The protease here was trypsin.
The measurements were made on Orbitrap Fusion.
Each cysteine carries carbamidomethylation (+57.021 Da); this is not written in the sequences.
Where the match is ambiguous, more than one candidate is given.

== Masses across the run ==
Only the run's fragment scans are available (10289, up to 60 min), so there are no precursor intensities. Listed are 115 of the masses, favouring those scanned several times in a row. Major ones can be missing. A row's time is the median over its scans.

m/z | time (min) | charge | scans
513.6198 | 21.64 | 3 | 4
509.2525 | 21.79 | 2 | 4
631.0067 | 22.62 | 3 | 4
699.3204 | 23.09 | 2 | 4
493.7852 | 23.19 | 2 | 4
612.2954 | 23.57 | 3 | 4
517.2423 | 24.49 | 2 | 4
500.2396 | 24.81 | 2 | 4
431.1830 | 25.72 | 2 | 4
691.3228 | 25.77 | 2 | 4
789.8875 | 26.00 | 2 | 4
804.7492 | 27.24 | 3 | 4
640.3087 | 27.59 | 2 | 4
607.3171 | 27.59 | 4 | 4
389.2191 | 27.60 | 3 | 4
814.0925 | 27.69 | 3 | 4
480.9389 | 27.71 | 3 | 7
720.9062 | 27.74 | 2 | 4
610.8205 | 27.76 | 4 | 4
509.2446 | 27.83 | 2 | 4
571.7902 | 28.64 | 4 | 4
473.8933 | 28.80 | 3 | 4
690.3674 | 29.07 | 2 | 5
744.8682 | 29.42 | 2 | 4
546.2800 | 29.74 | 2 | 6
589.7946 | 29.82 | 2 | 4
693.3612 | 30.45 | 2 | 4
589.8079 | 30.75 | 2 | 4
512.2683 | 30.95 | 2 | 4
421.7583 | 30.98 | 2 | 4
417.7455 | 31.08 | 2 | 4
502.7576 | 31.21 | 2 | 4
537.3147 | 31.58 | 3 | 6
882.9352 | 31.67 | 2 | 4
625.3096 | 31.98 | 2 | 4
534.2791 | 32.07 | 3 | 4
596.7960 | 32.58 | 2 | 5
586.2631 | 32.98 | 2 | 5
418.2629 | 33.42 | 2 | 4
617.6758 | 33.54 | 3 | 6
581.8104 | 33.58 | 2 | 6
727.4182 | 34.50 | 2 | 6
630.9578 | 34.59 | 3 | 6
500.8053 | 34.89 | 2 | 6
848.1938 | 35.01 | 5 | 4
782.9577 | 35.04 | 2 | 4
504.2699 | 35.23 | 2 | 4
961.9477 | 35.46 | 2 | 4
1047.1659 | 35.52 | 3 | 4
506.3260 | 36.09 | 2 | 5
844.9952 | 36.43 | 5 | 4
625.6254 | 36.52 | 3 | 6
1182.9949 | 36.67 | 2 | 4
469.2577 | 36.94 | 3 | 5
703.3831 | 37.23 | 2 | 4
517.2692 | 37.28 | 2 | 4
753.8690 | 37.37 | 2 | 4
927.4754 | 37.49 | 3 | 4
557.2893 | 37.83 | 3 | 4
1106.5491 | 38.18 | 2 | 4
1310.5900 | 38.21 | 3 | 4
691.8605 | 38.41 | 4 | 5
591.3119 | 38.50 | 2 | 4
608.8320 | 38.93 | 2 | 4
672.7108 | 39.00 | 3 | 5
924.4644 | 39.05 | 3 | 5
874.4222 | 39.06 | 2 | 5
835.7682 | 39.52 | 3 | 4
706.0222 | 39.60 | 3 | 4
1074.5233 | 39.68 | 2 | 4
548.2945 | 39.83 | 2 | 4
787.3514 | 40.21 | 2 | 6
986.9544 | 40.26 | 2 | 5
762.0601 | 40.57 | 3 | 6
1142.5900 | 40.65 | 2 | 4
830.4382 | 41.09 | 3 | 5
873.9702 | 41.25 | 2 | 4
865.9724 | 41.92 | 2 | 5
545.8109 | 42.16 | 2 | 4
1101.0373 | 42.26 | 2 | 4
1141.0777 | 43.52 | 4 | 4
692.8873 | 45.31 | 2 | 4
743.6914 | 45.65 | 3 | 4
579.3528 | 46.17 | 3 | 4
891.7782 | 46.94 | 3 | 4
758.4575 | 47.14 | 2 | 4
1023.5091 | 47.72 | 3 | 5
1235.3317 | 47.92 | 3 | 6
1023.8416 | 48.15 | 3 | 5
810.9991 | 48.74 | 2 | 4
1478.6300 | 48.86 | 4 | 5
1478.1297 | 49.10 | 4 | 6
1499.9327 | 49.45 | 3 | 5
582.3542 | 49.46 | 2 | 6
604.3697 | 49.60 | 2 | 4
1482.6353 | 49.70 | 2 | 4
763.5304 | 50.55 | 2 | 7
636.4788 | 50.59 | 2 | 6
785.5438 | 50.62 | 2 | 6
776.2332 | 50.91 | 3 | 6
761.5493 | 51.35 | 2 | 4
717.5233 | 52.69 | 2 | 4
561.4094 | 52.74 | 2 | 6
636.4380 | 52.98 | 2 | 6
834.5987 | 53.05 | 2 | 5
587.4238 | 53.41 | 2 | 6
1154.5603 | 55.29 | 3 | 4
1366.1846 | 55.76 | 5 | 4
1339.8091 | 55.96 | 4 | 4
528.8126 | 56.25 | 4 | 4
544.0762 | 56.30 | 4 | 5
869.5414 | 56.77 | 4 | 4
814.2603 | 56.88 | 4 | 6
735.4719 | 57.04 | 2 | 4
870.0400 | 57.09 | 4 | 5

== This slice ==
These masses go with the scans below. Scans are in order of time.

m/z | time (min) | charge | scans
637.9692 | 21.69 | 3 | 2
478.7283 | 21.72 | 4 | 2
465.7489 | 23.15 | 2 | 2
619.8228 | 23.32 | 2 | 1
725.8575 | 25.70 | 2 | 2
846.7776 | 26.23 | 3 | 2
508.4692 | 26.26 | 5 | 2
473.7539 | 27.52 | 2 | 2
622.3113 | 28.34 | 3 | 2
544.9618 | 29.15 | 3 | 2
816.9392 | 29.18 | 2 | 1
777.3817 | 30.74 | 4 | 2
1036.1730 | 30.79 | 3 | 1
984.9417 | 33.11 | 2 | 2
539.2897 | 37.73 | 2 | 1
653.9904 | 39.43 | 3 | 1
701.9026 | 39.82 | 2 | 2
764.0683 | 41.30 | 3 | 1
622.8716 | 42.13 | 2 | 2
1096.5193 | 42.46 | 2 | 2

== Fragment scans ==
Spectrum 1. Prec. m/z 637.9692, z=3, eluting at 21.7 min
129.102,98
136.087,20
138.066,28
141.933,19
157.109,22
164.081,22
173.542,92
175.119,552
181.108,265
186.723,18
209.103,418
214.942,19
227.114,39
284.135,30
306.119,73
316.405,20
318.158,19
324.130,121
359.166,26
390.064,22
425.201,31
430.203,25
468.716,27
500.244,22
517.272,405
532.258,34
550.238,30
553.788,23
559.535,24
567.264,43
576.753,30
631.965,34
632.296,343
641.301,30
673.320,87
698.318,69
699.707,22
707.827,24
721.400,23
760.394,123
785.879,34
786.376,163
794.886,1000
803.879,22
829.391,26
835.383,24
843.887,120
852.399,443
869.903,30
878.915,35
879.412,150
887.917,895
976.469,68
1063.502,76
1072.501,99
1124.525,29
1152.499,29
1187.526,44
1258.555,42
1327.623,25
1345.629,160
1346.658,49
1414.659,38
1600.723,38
Peptide matches:
1. HADSRPANSSEKDNIDR [0.99]
Labelled peaks: y1 at 175.119 | y4 at 517.272 | y5 at 632.296 | y6 at 760.394 | y8 at 976.469 | y9 at 1063.502 | y9++ at 532.258 | y12 at 1345.629 | y12++ at 673.320 | y14++ at 794.886 | y15++ at 852.399 | y16++ at 887.917 | b2 at 209.103 | b3 at 324.130 | b5 at 567.264 | b5++ at 284.135 | b8++ at 425.201 | b9++ at 468.716 | b11 at 1152.499 | b11++ at 576.753 | b13++ at 698.318 | y1-H2O at 157.109 | y4-NH3 at 500.244 | y12-H2O at 1327.623 | y14-H2O++ at 785.879 | y14-NH3++ at 786.376 | y15-NH3++ at 843.887 | y16-H2O++ at 878.915 | y16-NH3++ at 879.412 | b3-H2O at 306.119 | b5-NH3 at 550.238 | a2 at 181.108 | precursor-H2O+++ at 631.965 | DSR internal at 359.166 | ADSR internal at 430.203

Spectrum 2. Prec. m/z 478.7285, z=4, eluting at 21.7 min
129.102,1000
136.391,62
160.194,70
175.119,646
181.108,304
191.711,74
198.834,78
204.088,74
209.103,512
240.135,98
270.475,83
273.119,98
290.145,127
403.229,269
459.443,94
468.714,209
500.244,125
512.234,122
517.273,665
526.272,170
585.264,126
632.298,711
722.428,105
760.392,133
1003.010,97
The same neutral mass as scan 1, in a different charge state and at about the same time. Shared peaks include that scan's b2, b9++, y1, y4, y5 and y6.
Peptide matches:
1. HADSRPANSSEKDNIDR [0.99]
Labelled peaks: y1 at 175.119 | y2 at 290.145 | y3 at 403.229 | y4 at 517.273 | y5 at 632.298 | y6 at 760.392 | b2 at 209.103 | b9++ at 468.714 | b10++ at 512.234 | y2-NH3 at 273.119 | y4-NH3 at 500.244 | a2 at 181.108

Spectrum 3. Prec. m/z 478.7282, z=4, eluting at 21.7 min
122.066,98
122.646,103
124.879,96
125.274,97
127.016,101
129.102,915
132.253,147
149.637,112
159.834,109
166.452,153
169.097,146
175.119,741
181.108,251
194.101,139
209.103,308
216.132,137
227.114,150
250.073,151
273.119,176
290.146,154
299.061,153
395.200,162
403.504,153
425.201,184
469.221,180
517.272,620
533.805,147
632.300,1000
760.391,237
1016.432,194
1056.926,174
Same precursor as scan 2 and at about the same time. The peaks in common include scan 2's b2, y1, y2, y4, y5 and y6.
Peptide matches:
1. HADSRPANSSEKDNIDR [0.90]
Labelled peaks: y1 at 175.119 | y2 at 290.146 | y4 at 517.272 | y5 at 632.300 | y6 at 760.391 | b2 at 209.103 | b8++ at 425.201 | y2-NH3 at 273.119 | a2 at 181.108 | PA internal at 169.097

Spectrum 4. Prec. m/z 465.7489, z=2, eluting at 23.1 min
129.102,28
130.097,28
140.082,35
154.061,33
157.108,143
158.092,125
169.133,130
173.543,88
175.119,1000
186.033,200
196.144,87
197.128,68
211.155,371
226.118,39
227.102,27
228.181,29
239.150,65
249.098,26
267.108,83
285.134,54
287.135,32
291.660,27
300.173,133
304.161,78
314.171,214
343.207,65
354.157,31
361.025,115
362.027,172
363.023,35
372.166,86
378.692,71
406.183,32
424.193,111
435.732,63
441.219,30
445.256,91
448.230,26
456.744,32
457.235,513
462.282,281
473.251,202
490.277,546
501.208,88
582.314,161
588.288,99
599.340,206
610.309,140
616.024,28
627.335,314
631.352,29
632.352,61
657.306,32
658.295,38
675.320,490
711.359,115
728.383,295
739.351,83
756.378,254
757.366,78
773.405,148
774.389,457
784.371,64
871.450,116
Peptide matches:
1. RVSFHER [0.99]
Labelled peaks: y1 at 175.119 | y2 at 304.161 | y3 at 441.219 | y4 at 588.288 | y5 at 675.320 | y6 at 774.389 | b3 at 343.207 | b4 at 490.277 | b5 at 627.335 | b5++ at 314.171 | b6 at 756.378 | b6++ at 378.692 | y1-H2O at 157.108 | y1-NH3 at 158.092 | y2-NH3 at 287.135 | y3-NH3 at 424.193 | y5-H2O at 657.306 | y5-NH3 at 658.295 | y6-NH3 at 757.366 | b2-NH3 at 239.150 | b4-NH3 at 473.251 | b5-NH3 at 610.309 | b6-NH3 at 739.351 | a2 at 228.181 | a4 at 462.282 | a5 at 599.340 | a6 at 728.383 | precursor-H2O++ at 456.744 | precursor-NH3++ at 457.235 | HE-H2O internal at 249.098 | HE internal at 267.108 | FH internal at 285.134 | SFH-H2O internal at 354.157 | SFH internal at 372.166 | SFHE internal at 501.208

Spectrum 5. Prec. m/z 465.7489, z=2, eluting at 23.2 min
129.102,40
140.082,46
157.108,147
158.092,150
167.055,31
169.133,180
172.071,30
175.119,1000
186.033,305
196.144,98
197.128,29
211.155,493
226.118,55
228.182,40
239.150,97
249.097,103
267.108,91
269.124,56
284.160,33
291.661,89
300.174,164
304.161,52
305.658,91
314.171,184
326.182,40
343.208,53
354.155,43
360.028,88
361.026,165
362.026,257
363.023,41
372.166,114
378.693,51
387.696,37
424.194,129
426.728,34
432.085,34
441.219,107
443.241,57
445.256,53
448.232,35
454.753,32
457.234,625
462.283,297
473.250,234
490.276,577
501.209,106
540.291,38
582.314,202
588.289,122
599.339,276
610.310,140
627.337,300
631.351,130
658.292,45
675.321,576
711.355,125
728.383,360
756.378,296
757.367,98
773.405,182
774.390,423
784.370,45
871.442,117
Same precursor as scan 4 and at about the same time. Recurring here: that scan's b6, b6++, y1, y2, y3, y4, y5 and y6.
Peptide matches:
1. RVSFHER [0.99]
Labelled peaks: y1 at 175.119 | y2 at 304.161 | y3 at 441.219 | y4 at 588.289 | y5 at 675.321 | y6 at 774.390 | y6++ at 387.696 | b3 at 343.208 | b4 at 490.276 | b5 at 627.337 | b5++ at 314.171 | b6 at 756.378 | b6++ at 378.693 | y1-H2O at 157.108 | y1-NH3 at 158.092 | y3-NH3 at 424.194 | y5-NH3 at 658.292 | y6-NH3 at 757.367 | b2-NH3 at 239.150 | b3-NH3 at 326.182 | b4-NH3 at 473.250 | b5-NH3 at 610.310 | b5-NH3++ at 305.658 | a2 at 228.182 | a4 at 462.283 | a5 at 599.339 | a6 at 728.383 | precursor-NH3++ at 457.234 | HE-H2O internal at 249.097 | HE internal at 267.108 | SFH-H2O internal at 354.155 | SFH internal at 372.166 | SFHE internal at 501.209

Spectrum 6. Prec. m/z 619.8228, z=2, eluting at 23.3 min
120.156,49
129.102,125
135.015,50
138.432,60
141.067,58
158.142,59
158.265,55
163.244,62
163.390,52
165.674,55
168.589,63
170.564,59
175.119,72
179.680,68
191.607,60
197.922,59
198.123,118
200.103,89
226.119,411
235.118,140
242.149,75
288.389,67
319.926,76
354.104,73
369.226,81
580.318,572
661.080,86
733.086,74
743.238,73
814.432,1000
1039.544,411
Peptide matches:
1. AQPQPHPNPPR [0.99]
Labelled peaks: y1 at 175.119 | y3 at 369.226 | y5 at 580.318 | y7 at 814.432 | y9 at 1039.544 | b2 at 200.103 | QP-CO internal at 198.123 | QP internal at 226.119 | PH internal at 235.118

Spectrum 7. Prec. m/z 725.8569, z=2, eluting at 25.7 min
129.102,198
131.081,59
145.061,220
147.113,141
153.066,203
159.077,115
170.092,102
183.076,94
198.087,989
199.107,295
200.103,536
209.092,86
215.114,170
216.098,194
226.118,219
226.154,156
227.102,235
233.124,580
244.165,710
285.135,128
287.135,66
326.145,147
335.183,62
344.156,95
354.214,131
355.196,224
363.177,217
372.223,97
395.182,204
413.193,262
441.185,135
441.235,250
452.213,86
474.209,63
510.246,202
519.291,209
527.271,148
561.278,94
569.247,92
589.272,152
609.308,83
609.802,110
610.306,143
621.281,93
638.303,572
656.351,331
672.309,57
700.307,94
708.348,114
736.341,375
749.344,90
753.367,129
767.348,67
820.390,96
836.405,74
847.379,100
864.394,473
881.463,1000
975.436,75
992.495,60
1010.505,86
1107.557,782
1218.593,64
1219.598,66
Peptide matches:
1. GSAQPEPQHFQPK [0.99]
Labelled peaks: y1 at 147.113 | y2 at 244.165 | y3 at 372.223 | y4 at 519.291 | y5 at 656.351 | y7 at 881.463 | y7++ at 441.235 | y8 at 1010.505 | y9 at 1107.557 | b2 at 145.061 | b3 at 216.098 | b4 at 344.156 | y1-H2O at 129.102 | y2-H2O at 226.154 | y3-H2O at 354.214 | y3-NH3 at 355.196 | y8-H2O at 992.495 | y10-NH3 at 1218.593 | y10-H2O++ at 609.308 | y10-NH3++ at 609.802 | b3-H2O at 198.087 | b4-H2O at 326.145 | SA-CO internal at 131.081 | SA internal at 159.077 | PE-CO internal at 199.107 | AQ internal at 200.103 | PE-H2O internal at 209.092 | QP internal at 226.118 | PE internal at 227.102 | HF internal at 285.135 | SAQ internal at 287.135 | PQH internal at 363.177 | QHF internal at 413.193 | QPEP internal at 452.213 | PQHF internal at 510.246 | PEPQH internal at 589.272 | PQHFQ internal at 638.303 | PEPQHF internal at 736.341 | y10-NH3++ 13C at 610.306 | y10-NH3 13C at 1219.598

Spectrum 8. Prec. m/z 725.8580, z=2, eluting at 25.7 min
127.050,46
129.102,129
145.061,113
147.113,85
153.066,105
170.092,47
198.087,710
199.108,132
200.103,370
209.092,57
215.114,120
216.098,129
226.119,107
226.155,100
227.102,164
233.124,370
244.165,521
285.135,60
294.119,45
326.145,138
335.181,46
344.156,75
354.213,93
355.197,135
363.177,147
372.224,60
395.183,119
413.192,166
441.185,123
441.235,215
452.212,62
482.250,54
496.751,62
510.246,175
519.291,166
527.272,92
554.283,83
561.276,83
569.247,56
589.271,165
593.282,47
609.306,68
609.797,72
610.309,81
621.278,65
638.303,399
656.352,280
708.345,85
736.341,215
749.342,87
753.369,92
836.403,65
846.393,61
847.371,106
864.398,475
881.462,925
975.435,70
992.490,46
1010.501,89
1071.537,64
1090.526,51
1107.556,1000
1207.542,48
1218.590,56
The same precursor as scan 7 and at about the same time. Recurring here: that scan's y2, y3, y4, y5, y7, y7++, y8 and y9.
Peptide matches:
1. GSAQPEPQHFQPK [0.99]
Labelled peaks: y1 at 147.113 | y2 at 244.165 | y3 at 372.224 | y4 at 519.291 | y5 at 656.352 | y7 at 881.462 | y7++ at 441.235 | y8 at 1010.501 | y9 at 1107.556 | y9++ at 554.283 | b2 at 145.061 | b3 at 216.098 | b4 at 344.156 | b11 at 1207.542 | y1-H2O at 129.102 | y2-H2O at 226.155 | y3-H2O at 354.213 | y3-NH3 at 355.197 | y8-H2O at 992.490 | y8-H2O++ at 496.751 | y9-NH3 at 1090.526 | y10-NH3 at 1218.590 | y10-H2O++ at 609.306 | y10-NH3++ at 609.797 | b2-H2O at 127.050 | b3-H2O at 198.087 | b4-H2O at 326.145 | PE-CO internal at 199.108 | AQ internal at 200.103 | PE-H2O internal at 209.092 | QP internal at 226.119 | PE internal at 227.102 | HF internal at 285.135 | PQH internal at 363.177 | QHF internal at 413.192 | QPEP internal at 452.212 | PQHF internal at 510.246 | PEPQH internal at 589.271 | PQHFQ internal at 638.303 | PEPQHF internal at 736.341

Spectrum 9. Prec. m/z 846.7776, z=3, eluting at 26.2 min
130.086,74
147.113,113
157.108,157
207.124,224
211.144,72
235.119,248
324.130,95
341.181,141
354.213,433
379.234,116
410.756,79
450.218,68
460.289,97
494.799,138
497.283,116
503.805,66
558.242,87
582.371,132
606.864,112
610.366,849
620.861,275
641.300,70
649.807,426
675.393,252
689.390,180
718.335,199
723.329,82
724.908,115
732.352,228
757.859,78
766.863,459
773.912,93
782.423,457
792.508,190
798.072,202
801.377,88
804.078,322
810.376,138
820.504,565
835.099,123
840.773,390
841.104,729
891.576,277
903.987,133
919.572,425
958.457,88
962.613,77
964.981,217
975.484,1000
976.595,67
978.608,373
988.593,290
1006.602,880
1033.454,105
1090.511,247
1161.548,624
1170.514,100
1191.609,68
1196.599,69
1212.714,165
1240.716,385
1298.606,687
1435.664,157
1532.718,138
Peptide matches:
1. RPTAAIPIVSPHHADSRPANSSEK [0.99]
Labelled peaks: y1 at 147.113 | y4 at 450.218 | y7 at 732.352 | y9 at 975.484 | y10 at 1090.511 | y11 at 1161.548 | y12 at 1298.606 | y12++ at 649.807 | y13 at 1435.664 | y13++ at 718.335 | y14 at 1532.718 | y14++ at 766.863 | y15++ at 810.376 | y18++ at 964.981 | y23++ at 1191.609 | b5 at 497.283 | b6 at 610.366 | b7++ at 354.213 | b8 at 820.504 | b8++ at 410.756 | b9 at 919.572 | b9++ at 460.289 | b10 at 1006.602 | b10++ at 503.805 | b12 at 1240.716 | b12++ at 620.861 | b13++ at 689.390 | b14++ at 724.908 | b15++ at 782.423 | b17++ at 903.987 | b23++ at 1196.599 | y1-NH3 at 130.086 | y9-NH3 at 958.457 | y12-NH3++ at 641.300 | y14-H2O++ at 757.859 | y15-H2O++ at 801.377 | b10-H2O at 988.593 | b10-H2O++ at 494.799 | b15-NH3++ at 773.912 | a6 at 582.371 | a8 at 792.508 | a9 at 891.576 | a10 at 978.608 | a12 at 1212.714 | precursor-H2O+++ at 840.773 | precursor-NH3+++ at 841.104 | PH-CO internal at 207.124 | IP internal at 211.144 | PH internal at 235.119 | HAD internal at 324.130 | PTAA internal at 341.181 | PHHAD internal at 558.242

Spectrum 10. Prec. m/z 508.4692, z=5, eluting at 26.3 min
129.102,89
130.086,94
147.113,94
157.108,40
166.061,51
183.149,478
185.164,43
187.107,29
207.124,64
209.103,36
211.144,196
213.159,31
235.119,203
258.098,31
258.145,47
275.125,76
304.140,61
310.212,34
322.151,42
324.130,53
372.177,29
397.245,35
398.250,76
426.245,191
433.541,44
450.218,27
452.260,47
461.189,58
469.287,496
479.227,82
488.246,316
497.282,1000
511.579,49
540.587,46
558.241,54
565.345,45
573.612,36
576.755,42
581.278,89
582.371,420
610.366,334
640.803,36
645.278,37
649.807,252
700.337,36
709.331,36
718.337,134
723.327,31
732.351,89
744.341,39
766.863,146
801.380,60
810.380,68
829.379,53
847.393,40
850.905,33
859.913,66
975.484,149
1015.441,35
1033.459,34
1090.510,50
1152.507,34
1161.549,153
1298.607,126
Same neutral mass as scan 9, in a different charge state and at about the same time. Recurring here: scan 9's y9, y10, y11, y12, y12++, y13++, y14++ and y15++.
Peptide matches:
1. RPTAAIPIVSPHHADSRPANSSEK [0.99]
Labelled peaks: y1 at 147.113 | y4 at 450.218 | y7 at 732.351 | y9 at 975.484 | y9++ at 488.246 | y10 at 1090.510 | y11 at 1161.549 | y11++ at 581.278 | y12 at 1298.607 | y12++ at 649.807 | y12+++ at 433.541 | y13++ at 718.337 | y13+++ at 479.227 | y14++ at 766.863 | y14+++ at 511.579 | y15++ at 810.380 | y15+++ at 540.587 | y16++ at 859.913 | y16+++ at 573.612 | b4 at 426.245 | b5 at 497.282 | b6 at 610.366 | y1-H2O at 129.102 | y1-NH3 at 130.086 | y2-H2O at 258.145 | y12-H2O++ at 640.803 | y13-H2O++ at 709.331 | y15-H2O++ at 801.380 | y16-H2O++ at 850.905 | a4 at 398.250 | a5 at 469.287 | a6 at 582.371 | IP-CO internal at 183.149 | IV-CO internal at 185.164 | VS internal at 187.107 | PH-CO internal at 207.124 | HA internal at 209.103 | IP internal at 211.144 | IV internal at 213.159 | PH internal at 235.119 | HH internal at 275.125 | SPH-H2O internal at 304.140 | PIV internal at 310.212 | SPH internal at 322.151 | HAD internal at 324.130 | PHH internal at 372.177 | PIVS internal at 397.245 | HHAD internal at 461.189 | PHHAD internal at 558.241 | PHHADS internal at 645.278

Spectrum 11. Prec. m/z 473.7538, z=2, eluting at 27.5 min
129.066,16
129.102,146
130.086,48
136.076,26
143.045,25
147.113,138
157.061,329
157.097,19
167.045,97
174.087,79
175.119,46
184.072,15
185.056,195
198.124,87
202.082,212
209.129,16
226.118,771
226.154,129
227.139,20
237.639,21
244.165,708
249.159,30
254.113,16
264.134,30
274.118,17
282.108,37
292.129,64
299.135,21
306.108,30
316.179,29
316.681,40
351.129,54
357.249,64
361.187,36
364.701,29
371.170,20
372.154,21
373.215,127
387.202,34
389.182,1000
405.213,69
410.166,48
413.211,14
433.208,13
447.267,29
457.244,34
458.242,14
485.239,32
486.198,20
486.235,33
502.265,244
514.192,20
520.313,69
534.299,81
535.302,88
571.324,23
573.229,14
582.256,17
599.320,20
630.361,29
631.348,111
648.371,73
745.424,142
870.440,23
Peptide matches:
1. SNPQYIPK [0.99]
Labelled peaks: y1 at 147.113 | y2 at 244.165 | y3 at 357.249 | y4 at 520.313 | y5 at 648.371 | y6 at 745.424 | y6++ at 373.215 | b2 at 202.082 | b3 at 299.135 | y1-H2O at 129.102 | y1-NH3 at 130.086 | y2-H2O at 226.154 | y2-NH3 at 227.139 | y5-NH3 at 631.348 | y5-NH3++ at 316.179 | y6-NH3++ at 364.701 | b2-H2O at 184.072 | b2-NH3 at 185.056 | b3-NH3 at 282.108 | b4-NH3 at 410.166 | b5-NH3 at 573.229 | a2 at 174.087 | PQY internal at 389.182 | QYI internal at 405.213 | PQYI internal at 502.265 | PQYIP internal at 599.320 | immonium Y at 136.076

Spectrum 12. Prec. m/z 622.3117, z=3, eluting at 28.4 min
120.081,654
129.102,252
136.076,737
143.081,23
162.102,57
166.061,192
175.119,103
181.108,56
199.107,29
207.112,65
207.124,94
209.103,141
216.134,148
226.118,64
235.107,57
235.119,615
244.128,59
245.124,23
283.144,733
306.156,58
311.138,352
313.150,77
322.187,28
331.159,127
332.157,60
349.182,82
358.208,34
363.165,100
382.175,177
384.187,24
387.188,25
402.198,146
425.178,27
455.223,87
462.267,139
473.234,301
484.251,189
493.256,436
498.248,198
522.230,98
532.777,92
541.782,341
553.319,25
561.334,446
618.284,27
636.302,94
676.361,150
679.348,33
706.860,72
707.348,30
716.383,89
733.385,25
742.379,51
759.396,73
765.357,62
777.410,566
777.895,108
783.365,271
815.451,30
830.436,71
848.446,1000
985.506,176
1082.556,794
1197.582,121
Peptide matches:
1. FYAASKDPHATDVISSR [0.99]
Labelled peaks: y1 at 175.119 | y3 at 349.182 | y4 at 462.267 | y5 at 561.334 | y6 at 676.361 | y7 at 777.410 | y8 at 848.446 | y9 at 985.506 | y9++ at 493.256 | y10 at 1082.556 | y10++ at 541.782 | y11 at 1197.582 | y13++ at 706.860 | y14++ at 742.379 | y15++ at 777.895 | b2 at 311.138 | b3 at 382.175 | b7 at 783.365 | y2-NH3 at 245.124 | y3-NH3 at 332.157 | y7-H2O at 759.396 | y8-H2O at 830.436 | y9-H2O++ at 484.251 | y10-H2O++ at 532.777 | b5-H2O at 522.230 | b7-H2O at 765.357 | a2 at 283.144 | AA internal at 143.081 | HA-CO internal at 181.108 | YA-CO internal at 207.112 | PH-CO internal at 207.124 | HA internal at 209.103 | SK internal at 216.134 | YA internal at 235.107 | PH internal at 235.119 | KD internal at 244.128 | PHA internal at 306.156 | SKD-H2O internal at 313.150 | SKD internal at 331.159 | AASK internal at 358.208 | ATDV internal at 387.188 | ASKD internal at 402.198 | HATD internal at 425.178 | immonium F at 120.081 | immonium Y at 136.076

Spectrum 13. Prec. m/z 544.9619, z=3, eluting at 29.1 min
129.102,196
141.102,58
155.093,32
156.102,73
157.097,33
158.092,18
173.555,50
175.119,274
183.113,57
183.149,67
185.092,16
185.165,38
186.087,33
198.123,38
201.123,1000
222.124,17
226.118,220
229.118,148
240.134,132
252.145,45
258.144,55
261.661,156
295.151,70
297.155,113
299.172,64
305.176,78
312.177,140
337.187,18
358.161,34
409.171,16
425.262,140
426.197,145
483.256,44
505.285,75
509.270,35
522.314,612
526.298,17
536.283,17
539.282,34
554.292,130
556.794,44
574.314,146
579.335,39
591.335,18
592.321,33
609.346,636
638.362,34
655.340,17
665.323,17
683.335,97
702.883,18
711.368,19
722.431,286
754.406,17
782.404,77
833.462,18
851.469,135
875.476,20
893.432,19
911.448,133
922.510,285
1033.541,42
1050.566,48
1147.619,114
Peptide matches:
1. DIEKPQAEISPIHR [0.99]
Labelled peaks: y1 at 175.119 | y2 at 312.177 | y3 at 425.262 | y4 at 522.314 | y4++ at 261.661 | y5 at 609.346 | y5++ at 305.176 | y6 at 722.431 | y7 at 851.469 | y8 at 922.510 | y9 at 1050.566 | y10 at 1147.619 | y10++ at 574.314 | y11++ at 638.362 | y12++ at 702.883 | b2 at 229.118 | b3 at 358.161 | b6 at 711.368 | b7 at 782.404 | b8 at 911.448 | y1-NH3 at 158.092 | y2-NH3 at 295.151 | y4-NH3 at 505.285 | y5-H2O at 591.335 | y5-NH3 at 592.321 | y7-H2O at 833.462 | y9-NH3 at 1033.541 | b8-H2O at 893.432 | a2 at 201.123 | a7 at 754.406 | precursor-NH3+++ at 539.282 | SP-CO internal at 157.097 | SP internal at 185.092 | PQ-CO internal at 198.123 | PQ internal at 226.118 | EK-H2O internal at 240.134 | EK internal at 258.144 | PQA internal at 297.155 | PQAE internal at 426.197 | EKPQ internal at 483.256

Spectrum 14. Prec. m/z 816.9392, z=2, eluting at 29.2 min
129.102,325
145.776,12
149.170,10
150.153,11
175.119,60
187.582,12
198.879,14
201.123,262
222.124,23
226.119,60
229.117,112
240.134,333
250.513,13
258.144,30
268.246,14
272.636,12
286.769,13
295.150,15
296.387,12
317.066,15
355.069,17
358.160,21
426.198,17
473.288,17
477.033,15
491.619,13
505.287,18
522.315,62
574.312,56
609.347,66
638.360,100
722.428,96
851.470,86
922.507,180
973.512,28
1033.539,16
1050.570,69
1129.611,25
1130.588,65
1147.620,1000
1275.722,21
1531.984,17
Same neutral mass as scan 13, in a different charge state and at about the same time. Recurring here: scan 13's y5, y6, y7, y8, y9, y10, y10++ and y11++.
Peptide matches:
1. DIEKPQAEISPIHR [0.99]
Labelled peaks: y1 at 175.119 | y4 at 522.315 | y5 at 609.347 | y6 at 722.428 | y7 at 851.470 | y8 at 922.507 | y9 at 1050.570 | y10 at 1147.620 | y10++ at 574.312 | y11 at 1275.722 | y11++ at 638.360 | b2 at 229.117 | b3 at 358.160 | y2-NH3 at 295.150 | y4-NH3 at 505.287 | y9-NH3 at 1033.539 | y10-H2O at 1129.611 | y10-NH3 at 1130.588 | a2 at 201.123 | PQ internal at 226.119 | EK-H2O internal at 240.134 | EK internal at 258.144 | PQAE internal at 426.198

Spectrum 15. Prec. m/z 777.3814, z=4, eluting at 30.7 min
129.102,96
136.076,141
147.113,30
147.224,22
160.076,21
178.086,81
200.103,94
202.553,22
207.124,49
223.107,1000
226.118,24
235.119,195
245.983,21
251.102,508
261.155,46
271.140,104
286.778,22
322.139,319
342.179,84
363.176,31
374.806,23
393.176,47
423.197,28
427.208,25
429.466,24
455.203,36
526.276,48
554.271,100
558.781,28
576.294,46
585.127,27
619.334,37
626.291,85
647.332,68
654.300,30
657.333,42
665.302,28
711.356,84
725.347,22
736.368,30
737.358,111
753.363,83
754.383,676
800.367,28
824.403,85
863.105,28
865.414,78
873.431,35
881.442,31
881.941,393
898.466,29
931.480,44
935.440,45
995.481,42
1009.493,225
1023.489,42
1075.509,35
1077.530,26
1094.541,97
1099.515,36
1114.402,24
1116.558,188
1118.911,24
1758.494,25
Peptide matches:
1. SYAAQAAQGPYHVPPFPHAPHQPPNNANK [0.90]
Labelled peaks: y1 at 147.113 | y2 at 261.155 | y6 at 657.333 | y7 at 754.383 | y10 at 1116.558 | y10++ at 558.781 | y13++ at 711.356 | y16++ at 881.941 | y17++ at 931.480 | b2 at 251.102 | b3 at 322.139 | b4 at 393.176 | y1-H2O at 129.102 | y7-NH3 at 737.358 | y8-NH3 at 865.414 | y16-NH3++ at 873.431 | a2 at 223.107 | AQ internal at 200.103 | PH-CO internal at 207.124 | QP internal at 226.118 | PH internal at 235.119 | AAQ internal at 271.140 | PPF internal at 342.179 | PHQ internal at 363.176 | PPNN internal at 423.197 | GPYH internal at 455.203 | PPFPH internal at 576.294 | PPFPHA internal at 647.332 | immonium Y at 136.076

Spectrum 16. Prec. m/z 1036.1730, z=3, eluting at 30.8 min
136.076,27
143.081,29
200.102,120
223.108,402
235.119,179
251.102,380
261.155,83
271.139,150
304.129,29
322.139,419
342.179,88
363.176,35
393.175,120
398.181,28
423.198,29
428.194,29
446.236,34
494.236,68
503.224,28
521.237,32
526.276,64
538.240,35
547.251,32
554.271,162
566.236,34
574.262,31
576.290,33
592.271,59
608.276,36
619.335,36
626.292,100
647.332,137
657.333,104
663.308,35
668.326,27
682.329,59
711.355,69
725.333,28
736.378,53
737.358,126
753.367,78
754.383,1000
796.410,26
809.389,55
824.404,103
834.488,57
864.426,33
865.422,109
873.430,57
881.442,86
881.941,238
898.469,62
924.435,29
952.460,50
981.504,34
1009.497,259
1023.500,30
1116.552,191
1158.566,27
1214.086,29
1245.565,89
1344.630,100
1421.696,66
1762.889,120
Same neutral mass as scan 15, in a different charge state and at about the same time. The peaks in common include that scan's b3, b4, y2, y6, y7, y10, y13++ and y16++.
Peptide matches:
1. SYAAQAAQGPYHVPPFPHAPHQPPNNANK [0.99]
Labelled peaks: y2 at 261.155 | y4 at 446.236 | y6 at 657.333 | y7 at 754.383 | y10 at 1116.552 | y13 at 1421.696 | y13++ at 711.355 | y16 at 1762.889 | y16++ at 881.941 | y21++ at 1158.566 | b2 at 251.102 | b3 at 322.139 | b4 at 393.175 | b5 at 521.237 | b6 at 592.271 | b7 at 663.308 | b12 at 1245.565 | b13 at 1344.630 | y7-NH3 at 737.358 | y8-NH3 at 865.422 | y16-NH3++ at 873.430 | y22-NH3++ at 1214.086 | b3-H2O at 304.129 | b5-H2O at 503.224 | b6-H2O at 574.262 | a2 at 223.108 | AA internal at 143.081 | AQ internal at 200.102 | PH internal at 235.119 | AAQ internal at 271.139 | PPF internal at 342.179 | PHQ internal at 363.176 | PYH internal at 398.181 | PPNN internal at 423.198 | PPNNA internal at 494.236 | PPFPH internal at 576.290 | PPNNAN internal at 608.276 | PPFPHA internal at 647.332 | PHAPHQ internal at 668.326 | immonium Y at 136.076

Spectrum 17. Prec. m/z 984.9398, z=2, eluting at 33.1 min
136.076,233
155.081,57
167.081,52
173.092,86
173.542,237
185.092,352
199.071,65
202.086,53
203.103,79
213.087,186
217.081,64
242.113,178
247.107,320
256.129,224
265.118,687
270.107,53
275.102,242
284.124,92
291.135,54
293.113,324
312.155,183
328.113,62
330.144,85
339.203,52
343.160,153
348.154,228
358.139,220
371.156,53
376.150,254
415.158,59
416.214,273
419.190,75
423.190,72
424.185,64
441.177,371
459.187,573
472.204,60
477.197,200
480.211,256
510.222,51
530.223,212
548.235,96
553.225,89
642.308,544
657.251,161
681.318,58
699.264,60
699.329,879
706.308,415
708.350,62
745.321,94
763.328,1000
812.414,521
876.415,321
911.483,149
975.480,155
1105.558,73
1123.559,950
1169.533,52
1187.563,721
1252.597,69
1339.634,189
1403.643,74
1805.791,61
Peptide matches:
1. EYTTASEPDVLGPEGM[Oxidation]EK [0.99]
Labelled peaks: y3 at 423.190 | y4 at 480.211 | y6 at 706.308 | y7 at 763.328 | y8 at 876.415 | y9 at 975.480 | y11 at 1187.563 | y13 at 1403.643 | b2 at 293.113 | y4-CH4SO at 416.214 | y6-CH4SO at 642.308 | y7-CH4SO at 699.329 | y7-H2O at 745.321 | y8-CH4SO at 812.414 | y9-CH4SO at 911.483 | y11-CH4SO at 1123.559 | y12-CH4SO at 1252.597 | y13-CH4SO at 1339.634 | b2-H2O at 275.102 | b3-H2O at 376.150 | b4-H2O at 477.197 | b5-H2O at 548.235 | a2 at 265.118 | GPE internal at 284.124 | PDV internal at 312.155 | immonium Y at 136.076

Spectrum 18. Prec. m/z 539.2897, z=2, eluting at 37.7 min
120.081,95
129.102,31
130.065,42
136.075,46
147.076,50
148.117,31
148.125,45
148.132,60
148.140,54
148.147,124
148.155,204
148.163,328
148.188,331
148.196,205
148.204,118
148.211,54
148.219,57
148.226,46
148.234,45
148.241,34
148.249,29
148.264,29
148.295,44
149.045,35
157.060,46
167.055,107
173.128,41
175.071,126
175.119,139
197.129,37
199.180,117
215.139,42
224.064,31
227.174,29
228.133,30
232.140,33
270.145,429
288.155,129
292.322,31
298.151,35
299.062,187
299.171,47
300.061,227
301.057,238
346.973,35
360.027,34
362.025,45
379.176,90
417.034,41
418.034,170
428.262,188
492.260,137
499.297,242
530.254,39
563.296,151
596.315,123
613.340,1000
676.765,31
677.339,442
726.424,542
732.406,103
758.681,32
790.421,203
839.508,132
Peptide matches:
1. SSLLNALM[Oxidation]GR [0.99]
Labelled peaks: y1 at 175.119 | y2 at 232.140 | y3 at 379.176 | y4 at 492.260 | y5 at 563.296 | y6 at 677.339 | y7 at 790.421 | b2 at 175.071 | b3 at 288.155 | y4-CH4SO at 428.262 | y5-CH4SO at 499.297 | y6-CH4SO at 613.340 | y7-CH4SO at 726.424 | y8-CH4SO at 839.508 | b2-H2O at 157.060 | b3-H2O at 270.145 | a2 at 147.076 | LNA internal at 299.171

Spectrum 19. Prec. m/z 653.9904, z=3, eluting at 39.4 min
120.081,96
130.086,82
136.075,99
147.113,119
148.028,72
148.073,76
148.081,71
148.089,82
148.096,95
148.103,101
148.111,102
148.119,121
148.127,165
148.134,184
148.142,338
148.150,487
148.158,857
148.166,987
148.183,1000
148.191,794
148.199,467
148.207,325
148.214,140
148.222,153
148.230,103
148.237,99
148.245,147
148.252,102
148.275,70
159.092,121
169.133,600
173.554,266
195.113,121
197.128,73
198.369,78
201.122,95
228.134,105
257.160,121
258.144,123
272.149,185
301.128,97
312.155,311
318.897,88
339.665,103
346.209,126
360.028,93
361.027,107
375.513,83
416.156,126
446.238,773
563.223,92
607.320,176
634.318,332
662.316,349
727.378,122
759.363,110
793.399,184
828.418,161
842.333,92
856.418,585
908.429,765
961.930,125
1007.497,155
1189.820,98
Peptide matches:
1. PPPPGPPSEPVDWNFAQK [0.99]
Labelled peaks: y1 at 147.113 | y3 at 346.209 | y5 at 607.320 | y6 at 793.399 | y7 at 908.429 | y8 at 1007.497 | b2 at 195.113 | b5 at 446.238 | b8 at 727.378 | b9 at 856.418 | y1-NH3 at 130.086 | y2-H2O at 257.160 | y2-NH3 at 258.144 | PVD internal at 312.155 | DWN internal at 416.156 | DWNF internal at 563.223 | immonium F at 120.081 | immonium W at 159.092

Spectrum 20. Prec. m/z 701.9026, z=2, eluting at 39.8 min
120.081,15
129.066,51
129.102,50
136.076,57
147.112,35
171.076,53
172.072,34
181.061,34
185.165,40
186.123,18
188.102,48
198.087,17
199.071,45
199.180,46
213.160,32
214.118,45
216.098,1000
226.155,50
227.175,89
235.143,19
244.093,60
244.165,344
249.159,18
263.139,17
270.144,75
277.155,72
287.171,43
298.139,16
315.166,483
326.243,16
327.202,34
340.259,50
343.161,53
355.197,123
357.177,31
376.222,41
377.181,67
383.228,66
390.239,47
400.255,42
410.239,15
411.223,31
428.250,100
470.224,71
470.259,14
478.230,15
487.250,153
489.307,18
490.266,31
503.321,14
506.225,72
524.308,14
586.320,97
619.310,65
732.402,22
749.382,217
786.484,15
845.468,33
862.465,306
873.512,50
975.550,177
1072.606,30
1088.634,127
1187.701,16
Peptide matches:
1. TNVLILYVNEPK [0.99]
Labelled peaks: y1 at 147.112 | y2 at 244.165 | y4 at 487.250 | y5 at 586.320 | y6 at 749.382 | y7 at 862.465 | y8 at 975.550 | y9 at 1088.634 | y10 at 1187.701 | b2 at 216.098 | b3 at 315.166 | b4 at 428.250 | y1-H2O at 129.102 | y2-H2O at 226.155 | y3-H2O at 355.197 | y4-NH3 at 470.224 | b2-H2O at 198.087 | b2-NH3 at 199.071 | b3-NH3 at 298.139 | b4-H2O at 410.239 | b4-NH3 at 411.223 | b5-NH3 at 524.308 | a2 at 188.102 | a3 at 287.171 | a4 at 400.255 | VL-CO internal at 185.165 | NV-CO internal at 186.123 | LI-CO internal at 199.180 | VL internal at 213.160 | NV internal at 214.118 | LI internal at 227.175 | YV-CO internal at 235.143 | NE internal at 244.093 | LY-CO internal at 249.159 | YV internal at 263.139 | LY internal at 277.155 | VLI internal at 326.243 | NVL internal at 327.202 | LIL internal at 340.259 | VNE internal at 343.161 | LYV internal at 376.222 | YVN internal at 377.181 | ILY internal at 390.239 | ILYV internal at 489.307 | LYVN internal at 490.266 | LILY internal at 503.321 | YVNE internal at 506.225 | immonium Y at 136.076

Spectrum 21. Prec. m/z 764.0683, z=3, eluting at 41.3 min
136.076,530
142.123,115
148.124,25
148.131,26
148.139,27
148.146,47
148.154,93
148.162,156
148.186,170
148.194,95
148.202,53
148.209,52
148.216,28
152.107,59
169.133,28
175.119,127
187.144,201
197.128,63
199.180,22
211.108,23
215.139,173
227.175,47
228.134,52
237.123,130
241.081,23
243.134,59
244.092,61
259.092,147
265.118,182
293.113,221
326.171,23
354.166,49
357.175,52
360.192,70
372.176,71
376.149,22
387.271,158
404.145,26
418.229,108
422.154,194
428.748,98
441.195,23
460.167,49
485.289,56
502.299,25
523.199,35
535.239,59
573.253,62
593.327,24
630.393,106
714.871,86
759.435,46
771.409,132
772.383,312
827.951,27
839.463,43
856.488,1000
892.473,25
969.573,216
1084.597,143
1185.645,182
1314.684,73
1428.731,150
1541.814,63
Peptide matches:
1. LTYEEILNETDIPEKDLVR [0.99]
Labelled peaks: y1 at 175.119 | y3 at 387.271 | y4 at 502.299 | y5 at 630.393 | y6 at 759.435 | y7 at 856.488 | y7++ at 428.748 | y8 at 969.573 | y8++ at 485.289 | y9 at 1084.597 | y10 at 1185.645 | y10++ at 593.327 | y11 at 1314.684 | y12 at 1428.731 | y12++ at 714.871 | y13 at 1541.814 | y13++ at 771.409 | y14++ at 827.951 | y15++ at 892.473 | b2 at 215.139 | y7-NH3 at 839.463 | b2-H2O at 197.128 | b3-H2O at 360.192 | a2 at 187.144 | IL-CO internal at 199.180 | IL internal at 227.175 | LN internal at 228.134 | TY-CO internal at 237.123 | EE-H2O internal at 241.081 | EI internal at 243.134 | NE internal at 244.092 | EE internal at 259.092 | TY internal at 265.118 | YE internal at 293.113 | DIP internal at 326.171 | EEI-H2O internal at 354.166 | LNE internal at 357.175 | EEI internal at 372.176 | YEE-H2O internal at 404.145 | YEE internal at 422.154 | NETD internal at 460.167 | TYEE internal at 523.199 | YEEI internal at 535.239 | immonium Y at 136.076

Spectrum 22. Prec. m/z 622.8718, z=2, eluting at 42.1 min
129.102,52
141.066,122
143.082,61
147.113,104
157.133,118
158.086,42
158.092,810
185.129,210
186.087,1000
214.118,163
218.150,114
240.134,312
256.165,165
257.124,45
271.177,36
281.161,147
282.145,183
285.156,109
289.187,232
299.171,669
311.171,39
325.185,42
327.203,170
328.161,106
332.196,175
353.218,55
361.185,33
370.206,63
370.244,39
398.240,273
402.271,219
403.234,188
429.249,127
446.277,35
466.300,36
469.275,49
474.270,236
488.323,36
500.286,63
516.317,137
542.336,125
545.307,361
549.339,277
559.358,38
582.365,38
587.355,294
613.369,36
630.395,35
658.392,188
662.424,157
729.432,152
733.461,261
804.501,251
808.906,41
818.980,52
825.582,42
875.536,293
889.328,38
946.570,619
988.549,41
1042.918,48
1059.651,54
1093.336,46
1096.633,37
Peptide matches:
1. NAIAAAALFLAAK [0.99]
Labelled peaks: y1 at 147.113 | y2 at 218.150 | y3 at 289.187 | y4 at 402.271 | y5 at 549.339 | y6 at 662.424 | y7 at 733.461 | y8 at 804.501 | y9 at 875.536 | y10 at 946.570 | y11 at 1059.651 | b2 at 186.087 | b3 at 299.171 | b4 at 370.206 | y1-H2O at 129.102 | b3-H2O at 281.161 | b3-NH3 at 282.145 | a2 at 158.092 | a3 at 271.177 | AA internal at 143.082 | AI-CO internal at 157.133 | AI internal at 185.129 | AAA internal at 214.118 | AIA internal at 256.165 | AAAA internal at 285.156 | AIAA internal at 327.203 | ALF internal at 332.196 | AALF internal at 403.234

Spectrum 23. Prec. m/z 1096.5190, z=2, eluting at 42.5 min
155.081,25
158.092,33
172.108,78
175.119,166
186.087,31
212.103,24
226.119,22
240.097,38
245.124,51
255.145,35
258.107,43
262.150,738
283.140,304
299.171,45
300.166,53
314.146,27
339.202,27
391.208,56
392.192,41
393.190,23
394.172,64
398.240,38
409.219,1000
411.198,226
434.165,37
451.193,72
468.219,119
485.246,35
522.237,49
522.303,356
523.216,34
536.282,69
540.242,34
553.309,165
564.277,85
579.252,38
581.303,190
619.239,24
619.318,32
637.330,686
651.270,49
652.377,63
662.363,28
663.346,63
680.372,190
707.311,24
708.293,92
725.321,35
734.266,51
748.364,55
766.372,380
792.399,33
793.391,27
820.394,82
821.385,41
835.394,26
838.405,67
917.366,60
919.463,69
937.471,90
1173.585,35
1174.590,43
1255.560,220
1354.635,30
Peptide matches: unidentified

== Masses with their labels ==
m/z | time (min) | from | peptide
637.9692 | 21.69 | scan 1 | HADSRPANSSEKDNIDR
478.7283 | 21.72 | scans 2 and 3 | HADSRPANSSEKDNIDR
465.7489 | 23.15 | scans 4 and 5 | RVSFHER
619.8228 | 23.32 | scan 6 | AQPQPHPNPPR
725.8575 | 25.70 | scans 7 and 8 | GSAQPEPQHFQPK
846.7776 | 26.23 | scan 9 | RPTAAIPIVSPHHADSRPANSSEK
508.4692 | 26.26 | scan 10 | RPTAAIPIVSPHHADSRPANSSEK
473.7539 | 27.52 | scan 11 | SNPQYIPK
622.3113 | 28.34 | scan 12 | FYAASKDPHATDVISSR
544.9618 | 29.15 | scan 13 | DIEKPQAEISPIHR
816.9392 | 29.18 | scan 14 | DIEKPQAEISPIHR
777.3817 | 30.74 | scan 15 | SYAAQAAQGPYHVPPFPHAPHQPPNNANK
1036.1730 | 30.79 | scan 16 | SYAAQAAQGPYHVPPFPHAPHQPPNNANK
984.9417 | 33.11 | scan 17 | EYTTASEPDVLGPEGM[Oxidation]EK
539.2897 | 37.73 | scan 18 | SSLLNALM[Oxidation]GR
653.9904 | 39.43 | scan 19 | PPPPGPPSEPVDWNFAQK
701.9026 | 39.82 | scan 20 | TNVLILYVNEPK
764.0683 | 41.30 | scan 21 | LTYEEILNETDIPEKDLVR
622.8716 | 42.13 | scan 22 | NAIAAAALFLAAK
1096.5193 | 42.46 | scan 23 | unassigned